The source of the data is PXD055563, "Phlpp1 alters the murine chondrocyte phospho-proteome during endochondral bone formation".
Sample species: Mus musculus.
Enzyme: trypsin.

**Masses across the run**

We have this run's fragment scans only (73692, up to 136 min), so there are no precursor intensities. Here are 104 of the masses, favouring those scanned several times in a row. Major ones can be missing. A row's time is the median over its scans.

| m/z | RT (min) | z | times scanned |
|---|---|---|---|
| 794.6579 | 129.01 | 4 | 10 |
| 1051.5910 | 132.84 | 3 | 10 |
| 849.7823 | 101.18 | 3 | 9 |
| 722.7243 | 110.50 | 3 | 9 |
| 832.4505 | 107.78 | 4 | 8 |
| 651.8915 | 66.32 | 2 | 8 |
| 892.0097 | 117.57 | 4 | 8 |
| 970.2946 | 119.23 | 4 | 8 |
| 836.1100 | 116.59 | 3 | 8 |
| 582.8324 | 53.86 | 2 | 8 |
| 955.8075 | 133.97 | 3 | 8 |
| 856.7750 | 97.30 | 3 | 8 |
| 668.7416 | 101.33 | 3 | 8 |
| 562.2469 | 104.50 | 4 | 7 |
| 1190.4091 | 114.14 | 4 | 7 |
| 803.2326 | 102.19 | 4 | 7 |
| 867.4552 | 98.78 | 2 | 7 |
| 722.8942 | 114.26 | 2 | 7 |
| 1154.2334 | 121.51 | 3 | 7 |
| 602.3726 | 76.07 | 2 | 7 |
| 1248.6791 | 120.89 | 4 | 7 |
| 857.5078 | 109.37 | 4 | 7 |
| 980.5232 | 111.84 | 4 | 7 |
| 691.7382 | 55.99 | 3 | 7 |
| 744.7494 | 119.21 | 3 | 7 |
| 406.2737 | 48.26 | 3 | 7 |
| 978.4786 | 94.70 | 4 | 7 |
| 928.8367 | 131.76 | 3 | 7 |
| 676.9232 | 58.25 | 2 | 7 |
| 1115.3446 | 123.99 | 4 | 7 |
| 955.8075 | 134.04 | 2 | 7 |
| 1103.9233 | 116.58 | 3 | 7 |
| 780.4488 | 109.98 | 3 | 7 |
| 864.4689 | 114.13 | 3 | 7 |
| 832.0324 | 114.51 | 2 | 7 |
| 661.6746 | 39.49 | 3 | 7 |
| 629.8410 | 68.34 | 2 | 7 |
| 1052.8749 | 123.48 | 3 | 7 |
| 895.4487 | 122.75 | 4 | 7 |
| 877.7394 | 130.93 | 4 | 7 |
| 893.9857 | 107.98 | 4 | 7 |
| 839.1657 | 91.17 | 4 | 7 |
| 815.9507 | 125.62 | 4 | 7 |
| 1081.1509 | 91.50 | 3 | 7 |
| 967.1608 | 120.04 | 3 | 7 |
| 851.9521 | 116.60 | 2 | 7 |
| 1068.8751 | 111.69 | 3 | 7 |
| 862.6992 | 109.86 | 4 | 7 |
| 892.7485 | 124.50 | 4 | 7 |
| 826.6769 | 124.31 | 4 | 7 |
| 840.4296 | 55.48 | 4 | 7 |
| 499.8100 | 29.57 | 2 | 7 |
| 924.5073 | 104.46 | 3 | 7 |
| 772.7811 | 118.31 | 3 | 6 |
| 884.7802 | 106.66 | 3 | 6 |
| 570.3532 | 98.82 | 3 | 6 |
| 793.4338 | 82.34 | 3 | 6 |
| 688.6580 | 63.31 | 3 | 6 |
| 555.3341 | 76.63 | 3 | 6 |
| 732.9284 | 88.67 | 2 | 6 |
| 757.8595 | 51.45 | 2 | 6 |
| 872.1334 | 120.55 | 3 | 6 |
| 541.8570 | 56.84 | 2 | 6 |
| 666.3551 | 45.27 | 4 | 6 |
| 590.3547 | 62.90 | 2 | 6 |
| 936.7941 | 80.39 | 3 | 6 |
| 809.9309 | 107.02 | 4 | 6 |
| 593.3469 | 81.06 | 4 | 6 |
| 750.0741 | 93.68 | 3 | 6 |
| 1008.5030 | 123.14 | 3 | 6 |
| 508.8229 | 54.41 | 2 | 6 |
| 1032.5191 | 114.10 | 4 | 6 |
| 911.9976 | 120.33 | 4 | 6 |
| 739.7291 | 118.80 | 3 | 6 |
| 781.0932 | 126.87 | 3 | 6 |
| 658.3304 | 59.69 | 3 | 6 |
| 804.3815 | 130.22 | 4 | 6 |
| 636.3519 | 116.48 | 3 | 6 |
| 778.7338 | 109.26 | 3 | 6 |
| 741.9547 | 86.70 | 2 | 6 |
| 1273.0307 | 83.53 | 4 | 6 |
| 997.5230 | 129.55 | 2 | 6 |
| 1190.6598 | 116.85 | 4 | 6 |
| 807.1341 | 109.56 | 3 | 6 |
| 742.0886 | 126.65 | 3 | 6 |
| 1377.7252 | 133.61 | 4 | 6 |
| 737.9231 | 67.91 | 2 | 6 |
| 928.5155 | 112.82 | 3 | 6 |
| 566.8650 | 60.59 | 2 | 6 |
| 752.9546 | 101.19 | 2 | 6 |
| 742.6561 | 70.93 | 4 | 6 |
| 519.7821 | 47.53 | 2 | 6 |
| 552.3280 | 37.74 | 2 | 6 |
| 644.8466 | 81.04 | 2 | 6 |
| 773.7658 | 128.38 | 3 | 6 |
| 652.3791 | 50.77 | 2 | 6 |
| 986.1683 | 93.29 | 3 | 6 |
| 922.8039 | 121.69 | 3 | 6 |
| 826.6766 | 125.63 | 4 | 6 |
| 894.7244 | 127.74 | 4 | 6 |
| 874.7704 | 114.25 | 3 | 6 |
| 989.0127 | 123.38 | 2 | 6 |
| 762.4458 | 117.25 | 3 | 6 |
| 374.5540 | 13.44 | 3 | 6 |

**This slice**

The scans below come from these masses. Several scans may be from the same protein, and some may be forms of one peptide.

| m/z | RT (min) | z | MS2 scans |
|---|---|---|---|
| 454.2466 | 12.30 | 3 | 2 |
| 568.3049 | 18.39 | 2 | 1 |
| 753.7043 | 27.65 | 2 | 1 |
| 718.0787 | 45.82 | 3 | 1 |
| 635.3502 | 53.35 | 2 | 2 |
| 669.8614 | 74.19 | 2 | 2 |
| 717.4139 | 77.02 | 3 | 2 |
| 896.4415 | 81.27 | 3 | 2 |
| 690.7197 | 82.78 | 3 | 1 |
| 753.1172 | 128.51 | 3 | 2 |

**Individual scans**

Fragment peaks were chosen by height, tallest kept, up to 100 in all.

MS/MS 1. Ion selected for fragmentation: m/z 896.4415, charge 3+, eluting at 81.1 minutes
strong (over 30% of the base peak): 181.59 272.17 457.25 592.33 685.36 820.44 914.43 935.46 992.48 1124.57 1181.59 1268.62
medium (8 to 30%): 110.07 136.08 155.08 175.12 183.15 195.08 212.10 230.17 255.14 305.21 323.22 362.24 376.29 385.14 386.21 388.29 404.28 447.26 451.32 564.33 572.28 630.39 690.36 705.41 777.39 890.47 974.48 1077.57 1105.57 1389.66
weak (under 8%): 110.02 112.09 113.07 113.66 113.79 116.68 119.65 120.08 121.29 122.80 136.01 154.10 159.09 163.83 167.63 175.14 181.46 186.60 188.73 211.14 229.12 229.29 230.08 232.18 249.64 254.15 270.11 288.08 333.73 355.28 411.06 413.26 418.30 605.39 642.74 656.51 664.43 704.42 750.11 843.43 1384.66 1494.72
Candidates:
1. (tmtpro)-GTELDDGIQADSGPINDIDANPR (prob. 99%)
From: Caspase-7 (Casp7, P97864)
Assignments: 992.48 -> b7; 457.25 -> y4; 592.33 -> b3; 272.17 -> y2; 914.43 -> y8; 1124.57 -> y10; 685.36 -> y6; 820.44 -> b5; 1268.62 -> y12; 935.46 -> b6; 1181.59 -> y11; 305.21 -> whole tag; 175.12 -> y1; 705.41 -> b4; 183.15 -> internal-PI-CO; 1105.57 -> b8; 572.28 -> y5; 255.14 -> y2-NH3; 1077.57 -> a8; 155.08 -> internal-GP; 362.24 -> b1; 386.21 -> y3; 564.33 -> a3; 974.48 -> b7-H2O; 212.10 -> internal-NP; 229.12 -> internal-LD; 288.08 -> internal-DDG; 230.08 -> internal-ND; 211.14 -> internal-PI; 112.09 -> imm(R-NH3)

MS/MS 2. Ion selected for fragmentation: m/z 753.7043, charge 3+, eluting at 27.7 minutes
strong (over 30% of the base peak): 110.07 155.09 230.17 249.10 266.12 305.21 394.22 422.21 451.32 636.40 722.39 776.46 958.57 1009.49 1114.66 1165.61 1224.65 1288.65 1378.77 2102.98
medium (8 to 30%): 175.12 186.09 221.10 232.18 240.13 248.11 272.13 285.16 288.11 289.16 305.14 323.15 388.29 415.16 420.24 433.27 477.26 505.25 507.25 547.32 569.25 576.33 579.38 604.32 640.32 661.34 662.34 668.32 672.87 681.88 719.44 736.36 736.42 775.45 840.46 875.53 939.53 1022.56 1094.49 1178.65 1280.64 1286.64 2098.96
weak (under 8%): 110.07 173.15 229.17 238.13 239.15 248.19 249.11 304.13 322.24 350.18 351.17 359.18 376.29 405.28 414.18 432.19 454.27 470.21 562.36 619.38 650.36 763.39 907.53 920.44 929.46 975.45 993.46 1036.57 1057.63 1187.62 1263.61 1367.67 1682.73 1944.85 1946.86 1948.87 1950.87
Candidates:
1. (tmtpro)-DGGQTESN(deam)EEGK(tmtpro)ENR (prob. 90%)
From: Ubiquitin-associated protein 2-like (Ubap2l, Q80X50)
Assignments: 1165.61 -> y7; 305.21 -> whole tag; 175.12 -> y1; 420.24 -> b1; 289.16 -> y2; 662.34 -> b4; 1094.49 -> b8; 477.26 -> b2; 272.13 -> y2-NH3; 1280.64 -> y8; 1367.67 -> y9; 1036.57 -> y6; 920.44 -> y14²⁺; 454.27 -> y5²⁺; 1263.61 -> y8-NH3; 763.39 -> b5; 907.53 -> y5

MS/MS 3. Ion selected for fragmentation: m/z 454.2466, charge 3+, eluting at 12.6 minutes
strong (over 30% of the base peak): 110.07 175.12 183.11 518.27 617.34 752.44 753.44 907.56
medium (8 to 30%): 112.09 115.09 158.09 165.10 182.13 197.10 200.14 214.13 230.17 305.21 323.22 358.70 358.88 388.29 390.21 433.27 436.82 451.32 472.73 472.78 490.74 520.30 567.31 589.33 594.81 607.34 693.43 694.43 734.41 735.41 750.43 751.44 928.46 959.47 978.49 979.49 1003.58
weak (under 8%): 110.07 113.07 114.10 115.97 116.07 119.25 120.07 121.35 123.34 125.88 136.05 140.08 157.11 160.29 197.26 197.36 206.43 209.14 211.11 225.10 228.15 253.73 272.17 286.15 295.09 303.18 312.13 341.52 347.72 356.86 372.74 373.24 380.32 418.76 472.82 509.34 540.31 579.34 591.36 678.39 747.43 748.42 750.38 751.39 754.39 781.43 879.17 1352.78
Candidates:
1. (tmtpro)-QSSHVQSQR (prob. 99%)
From: Stomatin (Stom, P54116)
Assignments: 110.07 -> imm(H); 175.12 -> y1; 617.34 -> y5; 518.27 -> y4; 305.21 -> whole tag; 928.46 -> y8; 607.34 -> b3; 589.33 -> b3-H2O; 433.27 -> b1; 520.30 -> b2; 158.09 -> y1-NH3; 390.21 -> y3; 112.09 -> imm(R-NH3); 754.39 -> y6; 579.34 -> a3; 312.13 -> internal-SSH; 286.15 -> y2-NH3; 303.18 -> y2; 157.11 -> y1-H2O

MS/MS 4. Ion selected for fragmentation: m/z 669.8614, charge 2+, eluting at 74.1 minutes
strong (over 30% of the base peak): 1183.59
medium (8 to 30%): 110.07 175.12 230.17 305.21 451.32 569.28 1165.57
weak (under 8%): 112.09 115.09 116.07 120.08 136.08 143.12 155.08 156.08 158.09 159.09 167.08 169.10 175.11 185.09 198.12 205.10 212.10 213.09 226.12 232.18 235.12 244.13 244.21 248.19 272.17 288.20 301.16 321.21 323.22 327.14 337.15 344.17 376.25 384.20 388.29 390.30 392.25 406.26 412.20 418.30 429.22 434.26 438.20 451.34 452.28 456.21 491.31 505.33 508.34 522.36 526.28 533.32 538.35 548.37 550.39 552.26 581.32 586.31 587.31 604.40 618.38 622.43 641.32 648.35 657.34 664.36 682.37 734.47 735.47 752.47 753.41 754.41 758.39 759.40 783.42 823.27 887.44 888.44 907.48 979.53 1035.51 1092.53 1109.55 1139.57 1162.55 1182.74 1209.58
Candidates:
1. (tmtpro)-FETAPGAWR (prob. 99%)
From: Ubiquitin-associated protein 2-like (Ubap2l, Q80X50)
Assignments: 305.21 -> whole tag; 175.12 -> y1; 569.28 -> y5-NH3; 120.08 -> imm(F); 159.09 -> imm(W); 682.37 -> b3; 758.39 -> y7; 586.31 -> y5; 452.28 -> b1; 581.32 -> b2; 657.34 -> y6; 753.41 -> b4; 344.17 -> y2-NH3; 158.09 -> y1-NH3; 907.48 -> b6; 887.44 -> y8; 664.36 -> b3-H2O; 112.09 -> imm(R-NH3)

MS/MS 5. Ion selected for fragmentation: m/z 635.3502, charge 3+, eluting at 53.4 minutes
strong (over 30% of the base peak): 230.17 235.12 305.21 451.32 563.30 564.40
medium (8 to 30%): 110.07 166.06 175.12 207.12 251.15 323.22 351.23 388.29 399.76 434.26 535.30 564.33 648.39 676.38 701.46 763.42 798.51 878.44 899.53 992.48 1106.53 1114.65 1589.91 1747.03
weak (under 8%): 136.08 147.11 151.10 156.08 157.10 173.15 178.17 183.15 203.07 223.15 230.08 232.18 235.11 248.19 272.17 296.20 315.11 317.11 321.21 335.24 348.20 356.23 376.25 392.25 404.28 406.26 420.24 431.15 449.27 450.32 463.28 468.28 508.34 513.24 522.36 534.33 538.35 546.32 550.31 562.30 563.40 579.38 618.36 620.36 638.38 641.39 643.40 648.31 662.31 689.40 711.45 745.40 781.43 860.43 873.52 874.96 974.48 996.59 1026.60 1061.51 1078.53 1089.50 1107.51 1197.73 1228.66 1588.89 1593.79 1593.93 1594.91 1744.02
Candidates:
1. (tmtpro)-EEISDNNPHLK(tmtpro) (prob. 99%)
From: GrpE protein homolog (Grpel1, Q3UTB8)
Assignments: 451.32 -> y1; 564.40 -> y2; 563.30 -> b2; 305.21 -> whole tag; 235.12 -> internal-PH; 676.38 -> b3; 110.07 -> imm(H); 1106.53 -> b7; 798.51 -> y4; 701.46 -> y3; 207.12 -> internal-PH-CO; 434.26 -> b1; 878.44 -> b5; 351.23 -> y3²⁺; 763.42 -> b4; 648.39 -> a3; 399.76 -> y4²⁺; 992.48 -> b6; 251.15 -> internal-HL; 535.30 -> a2; 223.15 -> internal-HL-CO; 1089.50 -> b7-NH3; 317.11 -> internal-SDN; 406.26 -> a1; 348.20 -> internal-PHL; 745.40 -> b4-H2O; 662.31 -> b9-NH3²⁺; 230.08 -> internal-DN; 1026.60 -> y6; 860.43 -> b5-H2O; 1228.66 -> y8; 431.15 -> internal-SDNN; 203.07 -> internal-SD; 974.48 -> b6-H2O; 1078.53 -> a7

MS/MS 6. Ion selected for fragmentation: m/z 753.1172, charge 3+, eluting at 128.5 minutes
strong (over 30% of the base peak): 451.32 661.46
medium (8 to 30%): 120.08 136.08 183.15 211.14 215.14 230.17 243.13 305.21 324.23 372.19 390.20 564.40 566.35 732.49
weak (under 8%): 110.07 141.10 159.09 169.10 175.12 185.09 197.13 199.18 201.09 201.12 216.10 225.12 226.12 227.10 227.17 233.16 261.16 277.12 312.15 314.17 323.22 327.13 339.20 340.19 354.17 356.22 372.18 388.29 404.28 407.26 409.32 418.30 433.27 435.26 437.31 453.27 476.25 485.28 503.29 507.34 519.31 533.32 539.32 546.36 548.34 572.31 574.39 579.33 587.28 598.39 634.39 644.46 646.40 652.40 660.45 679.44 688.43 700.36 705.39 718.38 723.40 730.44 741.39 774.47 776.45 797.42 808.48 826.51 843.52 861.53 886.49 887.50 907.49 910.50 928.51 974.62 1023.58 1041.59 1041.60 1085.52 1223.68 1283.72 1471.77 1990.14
Candidates:
1. EIFLSQPILLELEAPLK(tmtpro) (prob. 99%)
From: Serine/threonine-protein phosphatase PP1-alpha catalytic subunit (Ppp1ca, P62137) (or a close relative)
Assignments: 661.46 -> y3; 451.32 -> y1; 564.40 -> y2; 243.13 -> b2; 215.14 -> a2; 120.08 -> imm(F); 183.15 -> internal-PI-CO; 732.49 -> y4; 324.23 -> internal-PIL; 566.35 -> internal-PILLE; 390.20 -> b3; 211.14 -> internal-PI; 372.19 -> b3-H2O; 305.21 -> whole tag; 1041.59 -> b9; 861.53 -> y5; 718.38 -> b6; 225.12 -> b2-H2O; 261.16 -> internal-IF; 233.16 -> internal-IF-CO; 700.36 -> b6-H2O; 356.22 -> internal-LLE; 928.51 -> b8; 437.31 -> internal-PILL; 503.29 -> b4; 485.28 -> b4-H2O; 572.31 -> b5-H2O; 1023.58 -> b9-H2O; 227.17 -> internal-IL; 216.10 -> internal-SQ; 679.44 -> internal-PILLEL; 199.18 -> internal-IL-CO; 910.50 -> b8-H2O; 974.62 -> y6; 201.12 -> internal-LS; 201.09 -> internal-EA; 843.52 -> y5-H2O; 1283.72 -> b11; 372.18 -> internal-ELE; 476.25 -> internal-FLSQ; 354.17 -> internal-ELE-H2O; 169.10 -> internal-AP; 141.10 -> internal-AP-CO; 226.12 -> internal-QP; 339.20 -> internal-QPI; 314.17 -> internal-LEA; 797.42 -> b7-H2O

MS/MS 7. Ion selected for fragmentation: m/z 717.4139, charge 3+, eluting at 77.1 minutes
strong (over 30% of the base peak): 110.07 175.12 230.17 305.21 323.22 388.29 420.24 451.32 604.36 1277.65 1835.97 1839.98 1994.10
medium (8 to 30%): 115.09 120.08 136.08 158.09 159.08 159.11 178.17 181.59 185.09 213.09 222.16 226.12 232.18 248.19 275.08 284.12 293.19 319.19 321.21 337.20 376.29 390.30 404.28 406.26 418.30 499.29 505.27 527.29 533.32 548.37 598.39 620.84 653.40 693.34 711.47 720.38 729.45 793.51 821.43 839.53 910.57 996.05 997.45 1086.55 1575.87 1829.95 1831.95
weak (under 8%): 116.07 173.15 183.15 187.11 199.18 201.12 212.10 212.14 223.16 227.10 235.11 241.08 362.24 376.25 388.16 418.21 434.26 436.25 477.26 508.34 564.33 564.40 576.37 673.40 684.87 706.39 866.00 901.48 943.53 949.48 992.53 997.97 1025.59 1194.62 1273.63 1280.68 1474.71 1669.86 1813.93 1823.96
Candidates:
1. (tmtpro)-N(deam)GTDK(tmtpro)DAGALFK(tmtpro) (prob. 99%)
From: Caspase-7 (Casp7, P97864)
Assignments: 420.24 -> b1; 451.32 -> y1; 305.21 -> whole tag; 693.34 -> b4; 910.57 -> y6; 120.08 -> imm(F); 598.39 -> y2; 720.38 -> b9²⁺; 711.47 -> y3; 620.84 -> b6²⁺; 729.45 -> y8²⁺; 839.53 -> y5; 866.00 -> y11²⁺; 684.87 -> b8²⁺; 477.26 -> b2; 1025.59 -> y7

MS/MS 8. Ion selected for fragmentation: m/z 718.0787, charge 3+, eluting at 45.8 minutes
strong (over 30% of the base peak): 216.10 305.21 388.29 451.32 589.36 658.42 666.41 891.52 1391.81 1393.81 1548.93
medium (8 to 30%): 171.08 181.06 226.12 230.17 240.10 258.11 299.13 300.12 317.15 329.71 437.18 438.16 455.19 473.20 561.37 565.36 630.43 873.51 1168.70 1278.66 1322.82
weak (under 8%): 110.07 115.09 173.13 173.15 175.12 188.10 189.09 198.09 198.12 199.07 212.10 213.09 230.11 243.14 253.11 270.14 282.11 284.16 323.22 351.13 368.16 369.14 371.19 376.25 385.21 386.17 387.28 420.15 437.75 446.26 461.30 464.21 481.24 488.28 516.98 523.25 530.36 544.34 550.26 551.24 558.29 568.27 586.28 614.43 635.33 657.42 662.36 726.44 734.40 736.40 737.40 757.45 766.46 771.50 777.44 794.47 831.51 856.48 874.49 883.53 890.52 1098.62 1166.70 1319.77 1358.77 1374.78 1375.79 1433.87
Candidates:
1. SQTSSIPQK(tmtpro)PQTNK(tmtpro) (prob. 99%)
From: Ubiquitin-associated protein 2-like (Ubap2l, Q80X50)
Assignments: 891.52 -> y5; 1548.93 -> y8; 216.10 -> b2; 658.42 -> internal-PQK(tmtpro); 305.21 -> whole tag; 666.41 -> y3; 451.32 -> y1; 565.36 -> y2; 317.15 -> b3; 299.13 -> b3-H2O; 473.20 -> b5-H2O; 873.51 -> y5-H2O; 300.12 -> b3-NH3; 794.47 -> y4; 386.17 -> b4-H2O; 199.07 -> b2-NH3; 446.26 -> y5²⁺; 777.44 -> y4-NH3; 874.49 -> y5-NH3; 771.50 -> internal-IPQK(tmtpro); 883.53 -> internal-PQK(tmtpro)PQ; 726.44 -> y7²⁺; 437.75 -> y5-NH3²⁺; 198.09 -> b2-H2O; 766.46 -> y8-NH3²⁺; 1433.87 -> y7-H2O; 586.28 -> b6-H2O; 831.51 -> y9²⁺; 385.21 -> internal-SSIP; 188.10 -> a2

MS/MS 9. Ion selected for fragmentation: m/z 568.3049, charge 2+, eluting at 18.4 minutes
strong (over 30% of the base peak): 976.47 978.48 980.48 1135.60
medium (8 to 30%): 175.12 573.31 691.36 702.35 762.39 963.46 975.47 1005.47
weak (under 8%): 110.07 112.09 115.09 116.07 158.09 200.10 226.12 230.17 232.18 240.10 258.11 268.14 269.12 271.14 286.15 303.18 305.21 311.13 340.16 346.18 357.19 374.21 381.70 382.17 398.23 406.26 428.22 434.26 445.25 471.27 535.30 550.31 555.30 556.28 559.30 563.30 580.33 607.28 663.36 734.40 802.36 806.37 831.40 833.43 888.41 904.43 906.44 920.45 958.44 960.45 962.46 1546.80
Candidates:
1. (tmtpro)-EEQAAQR (prob. 99%)
From: Centrosomal protein of 131 kDa (Cep131, Q62036)
Assignments: 1135.60 -> p; 175.12 -> y1; 702.35 -> y6; 573.31 -> y5; 762.39 -> b4; 691.36 -> b3; 833.43 -> b5; 563.30 -> b2; 434.26 -> b1; 286.15 -> y2-NH3; 158.09 -> y1-NH3; 445.25 -> y4; 556.28 -> y5-NH3; 374.21 -> y3; 305.21 -> whole tag; 303.18 -> y2; 357.19 -> y3-NH3; 734.40 -> a4; 112.09 -> imm(R-NH3); 271.14 -> internal-QAA; 663.36 -> a3; 428.22 -> y4-NH3; 535.30 -> a2; 559.30 -> p-H2O²⁺; 406.26 -> a1

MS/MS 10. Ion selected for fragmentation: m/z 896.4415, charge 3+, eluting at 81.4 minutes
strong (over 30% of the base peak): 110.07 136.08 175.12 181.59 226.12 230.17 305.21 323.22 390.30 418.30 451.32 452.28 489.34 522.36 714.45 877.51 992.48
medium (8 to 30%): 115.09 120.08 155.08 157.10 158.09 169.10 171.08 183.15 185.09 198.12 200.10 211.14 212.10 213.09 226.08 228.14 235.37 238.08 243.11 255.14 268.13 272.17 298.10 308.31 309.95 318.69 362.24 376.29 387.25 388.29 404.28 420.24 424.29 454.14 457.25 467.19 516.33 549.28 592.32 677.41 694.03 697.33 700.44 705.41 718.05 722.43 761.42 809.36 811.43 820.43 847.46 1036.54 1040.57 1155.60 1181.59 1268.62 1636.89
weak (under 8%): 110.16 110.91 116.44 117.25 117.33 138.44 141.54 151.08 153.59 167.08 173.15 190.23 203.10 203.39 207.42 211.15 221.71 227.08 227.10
The same precursor as scan 1 and at about the same time. Shared peaks include that scan's b4, b5, b7, y1, y2, y4, y11 and y12.
Candidates:
1. (tmtpro)-GTELDDGIQADSGPINDIDANPR (prob. 90%)
From: Caspase-7 (Casp7, P97864)
Assignments: 305.21 -> whole tag; 992.48 -> b7; 175.12 -> y1; 677.41 -> a4; 592.32 -> b3; 272.17 -> y2; 457.25 -> y4; 255.14 -> y2-NH3; 1268.62 -> y12; 820.43 -> b5; 1181.59 -> y11; 362.24 -> b1; 705.41 -> b4; 158.09 -> y1-NH3
Apparently also in the isolation window: (tmtpro)-IAPQYYDM(ox)SNFPQC(cam)EAK(tmtpro) (3+, m/z 896.11): 451.32 -> y1; 489.34 -> b2; 522.36 -> y2; 714.45 -> b4; 811.43 -> y4; 877.51 -> b5; 1036.54 -> y6; 1040.57 -> b6; 1155.60 -> b7

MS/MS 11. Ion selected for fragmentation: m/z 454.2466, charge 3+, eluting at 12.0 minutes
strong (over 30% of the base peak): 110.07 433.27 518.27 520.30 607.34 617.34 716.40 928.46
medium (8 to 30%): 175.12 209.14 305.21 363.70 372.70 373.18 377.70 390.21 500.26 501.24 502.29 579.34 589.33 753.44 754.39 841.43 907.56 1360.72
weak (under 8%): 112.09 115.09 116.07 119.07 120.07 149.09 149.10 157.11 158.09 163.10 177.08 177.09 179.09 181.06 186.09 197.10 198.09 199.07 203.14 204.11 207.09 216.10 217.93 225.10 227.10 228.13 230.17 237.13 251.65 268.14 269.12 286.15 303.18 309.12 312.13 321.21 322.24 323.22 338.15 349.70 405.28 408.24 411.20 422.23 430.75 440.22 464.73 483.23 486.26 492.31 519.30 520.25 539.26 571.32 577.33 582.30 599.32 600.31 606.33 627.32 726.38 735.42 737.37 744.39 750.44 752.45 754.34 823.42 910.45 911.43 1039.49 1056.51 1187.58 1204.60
Same precursor as scan 3. Shared peaks include that scan's b3, y1, y2, y3, y4, y5, y6 and y8.
Candidates:
1. (tmtpro)-QSSHVQSQR (prob. 99%)
From: Stomatin (Stom, P54116)
Assignments: 110.07 -> imm(H); 617.34 -> y5; 518.27 -> y4; 607.34 -> b3; 520.30 -> b2; 716.40 -> a4; 928.46 -> y8; 433.27 -> b1; 175.12 -> y1; 589.33 -> b3-H2O; 390.21 -> y3; 754.39 -> y6; 579.34 -> a3; 372.70 -> b4²⁺; 501.24 -> y4-NH3; 500.26 -> y4-H2O; 841.43 -> y7; 377.70 -> y6²⁺; 363.70 -> b4-H2O²⁺; 305.21 -> whole tag; 209.14 -> internal-HV-CO; 502.29 -> b2-H2O; 373.18 -> y3-NH3; 1360.72 -> p; 216.10 -> internal-QS; 744.39 -> b4; 158.09 -> y1-NH3; 286.15 -> y2-NH3; 197.10 -> internal-SH-CO; 303.18 -> y2; 405.28 -> a1; 237.13 -> internal-HV; 312.13 -> internal-SSH; 492.31 -> a2; 600.31 -> y5-NH3; 198.09 -> internal-QS-H2O; 228.13 -> internal-VQ; 225.10 -> internal-SH; 910.45 -> y8-H2O; 737.37 -> y6-NH3; 411.20 -> internal-SSHV; 422.23 -> b5²⁺; 464.73 -> y8²⁺; 486.26 -> b6²⁺; 112.09 -> imm(R-NH3); 823.42 -> y7-H2O; 599.32 -> y5-H2O; 911.43 -> y8-NH3; 726.38 -> b4-H2O; 207.09 -> internal-SH-H2O; 157.11 -> y1-H2O

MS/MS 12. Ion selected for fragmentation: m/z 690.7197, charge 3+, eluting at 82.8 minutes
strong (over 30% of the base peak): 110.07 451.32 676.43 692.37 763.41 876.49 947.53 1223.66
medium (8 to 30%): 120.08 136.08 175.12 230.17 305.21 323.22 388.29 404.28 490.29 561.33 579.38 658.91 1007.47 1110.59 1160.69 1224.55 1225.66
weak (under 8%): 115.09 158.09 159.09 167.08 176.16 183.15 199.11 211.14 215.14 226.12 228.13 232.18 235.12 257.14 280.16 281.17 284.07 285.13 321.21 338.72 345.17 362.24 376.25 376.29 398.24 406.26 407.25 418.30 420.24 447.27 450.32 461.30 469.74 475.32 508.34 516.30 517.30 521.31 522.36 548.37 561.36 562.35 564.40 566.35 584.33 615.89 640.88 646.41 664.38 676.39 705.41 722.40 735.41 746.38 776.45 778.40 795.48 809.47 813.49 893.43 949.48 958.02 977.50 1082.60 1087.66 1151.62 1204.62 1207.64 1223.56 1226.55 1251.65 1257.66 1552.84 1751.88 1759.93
Candidates:
1. (tmtpro)-GQAMAIAYFHPQK(tmtpro) (prob. 99%)
From: tRNA (uracil-5-)-methyltransferase homolog A (Trmt2a, Q8BNV1)
Assignments: 763.41 -> b5; 676.43 -> y3; 451.32 -> y1; 692.37 -> b4; 110.07 -> imm(H); 876.49 -> b6; 947.53 -> b7; 561.33 -> b3; 136.08 -> imm(Y); 305.21 -> whole tag; 120.08 -> imm(F); 1110.59 -> b8; 579.38 -> y2; 490.29 -> b2; 362.24 -> b1; 338.72 -> y3²⁺; 226.12 -> internal-PQ; 735.41 -> a5; 562.35 -> y2-NH3; 285.13 -> internal-FH; 795.48 -> y4-H2O; 1082.60 -> a8; 813.49 -> y4; 664.38 -> a4; 407.25 -> y4²⁺; 257.14 -> internal-FH-CO; 1257.66 -> b9; 235.12 -> internal-HP

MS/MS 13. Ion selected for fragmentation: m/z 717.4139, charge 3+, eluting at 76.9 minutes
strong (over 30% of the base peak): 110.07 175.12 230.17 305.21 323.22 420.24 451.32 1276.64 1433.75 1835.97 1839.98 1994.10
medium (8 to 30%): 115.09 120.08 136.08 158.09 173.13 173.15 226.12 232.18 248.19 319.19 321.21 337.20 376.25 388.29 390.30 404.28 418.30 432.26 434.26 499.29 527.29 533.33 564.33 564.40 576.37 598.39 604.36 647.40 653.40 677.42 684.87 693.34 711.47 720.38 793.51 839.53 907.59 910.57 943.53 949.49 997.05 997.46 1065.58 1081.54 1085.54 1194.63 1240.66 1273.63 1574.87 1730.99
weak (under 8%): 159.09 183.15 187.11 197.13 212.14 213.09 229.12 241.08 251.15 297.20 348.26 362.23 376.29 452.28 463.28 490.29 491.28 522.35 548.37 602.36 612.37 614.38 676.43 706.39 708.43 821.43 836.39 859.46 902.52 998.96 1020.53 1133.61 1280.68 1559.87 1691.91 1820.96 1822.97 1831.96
Same precursor as scan 7 and at about the same time. Recurring here: that scan's b4, b8²⁺, b9²⁺, y1, y2, y3, y5 and y6.
Candidates:
1. (tmtpro)-N(deam)GTDK(tmtpro)DAGALFK(tmtpro) (prob. 99%)
From: Caspase-7 (Casp7, P97864)
Assignments: 451.32 -> y1; 420.24 -> b1; 305.21 -> whole tag; 598.39 -> y2; 1240.66 -> b6; 120.08 -> imm(F); 711.47 -> y3; 839.53 -> y5; 910.57 -> y6; 693.34 -> b4; 684.87 -> b8²⁺; 1730.99 -> y11; 720.38 -> b9²⁺

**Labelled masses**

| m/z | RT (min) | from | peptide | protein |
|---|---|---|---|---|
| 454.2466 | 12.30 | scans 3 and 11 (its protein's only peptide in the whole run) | (tmtpro)-QSSHVQSQR | Stom (rests on one peptide) |
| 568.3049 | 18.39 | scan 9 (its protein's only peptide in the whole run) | (tmtpro)-EEQAAQR | Cep131 (rests on one peptide) |
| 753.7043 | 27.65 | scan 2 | (tmtpro)-DGGQTESN(deam)EEGK(tmtpro)ENR | Ubap2l |
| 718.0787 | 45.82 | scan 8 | SQTSSIPQK(tmtpro)PQTNK(tmtpro) | Ubap2l |
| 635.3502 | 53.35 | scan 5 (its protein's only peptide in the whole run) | (tmtpro)-EEISDNNPHLK(tmtpro) | Grpel1 (rests on one peptide) |
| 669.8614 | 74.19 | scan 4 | (tmtpro)-FETAPGAWR | Ubap2l |
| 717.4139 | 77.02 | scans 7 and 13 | (tmtpro)-N(deam)GTDK(tmtpro)DAGALFK(tmtpro) | Casp7 |
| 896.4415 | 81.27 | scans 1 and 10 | (tmtpro)-GTELDDGIQADSGPINDIDANPR | Casp7 |
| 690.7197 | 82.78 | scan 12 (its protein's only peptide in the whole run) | (tmtpro)-GQAMAIAYFHPQK(tmtpro) | Trmt2a (rests on one peptide) |
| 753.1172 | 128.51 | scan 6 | EIFLSQPILLELEAPLK(tmtpro) | Ppp1ca (or a close relative) |

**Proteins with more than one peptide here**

- Scans 1, 7, 10 and 13: 2 peptides of Caspase-7 (Casp7, P97864). These scans cover residues 88-99 and 188-210 of its 303 residues.
- Scans 2, 4 and 8: 3 peptides of Ubiquitin-associated protein 2-like (Ubap2l, Q80X50). These scans cover residues 110-124, 250-258 and 1083-1096 of its 1107 residues.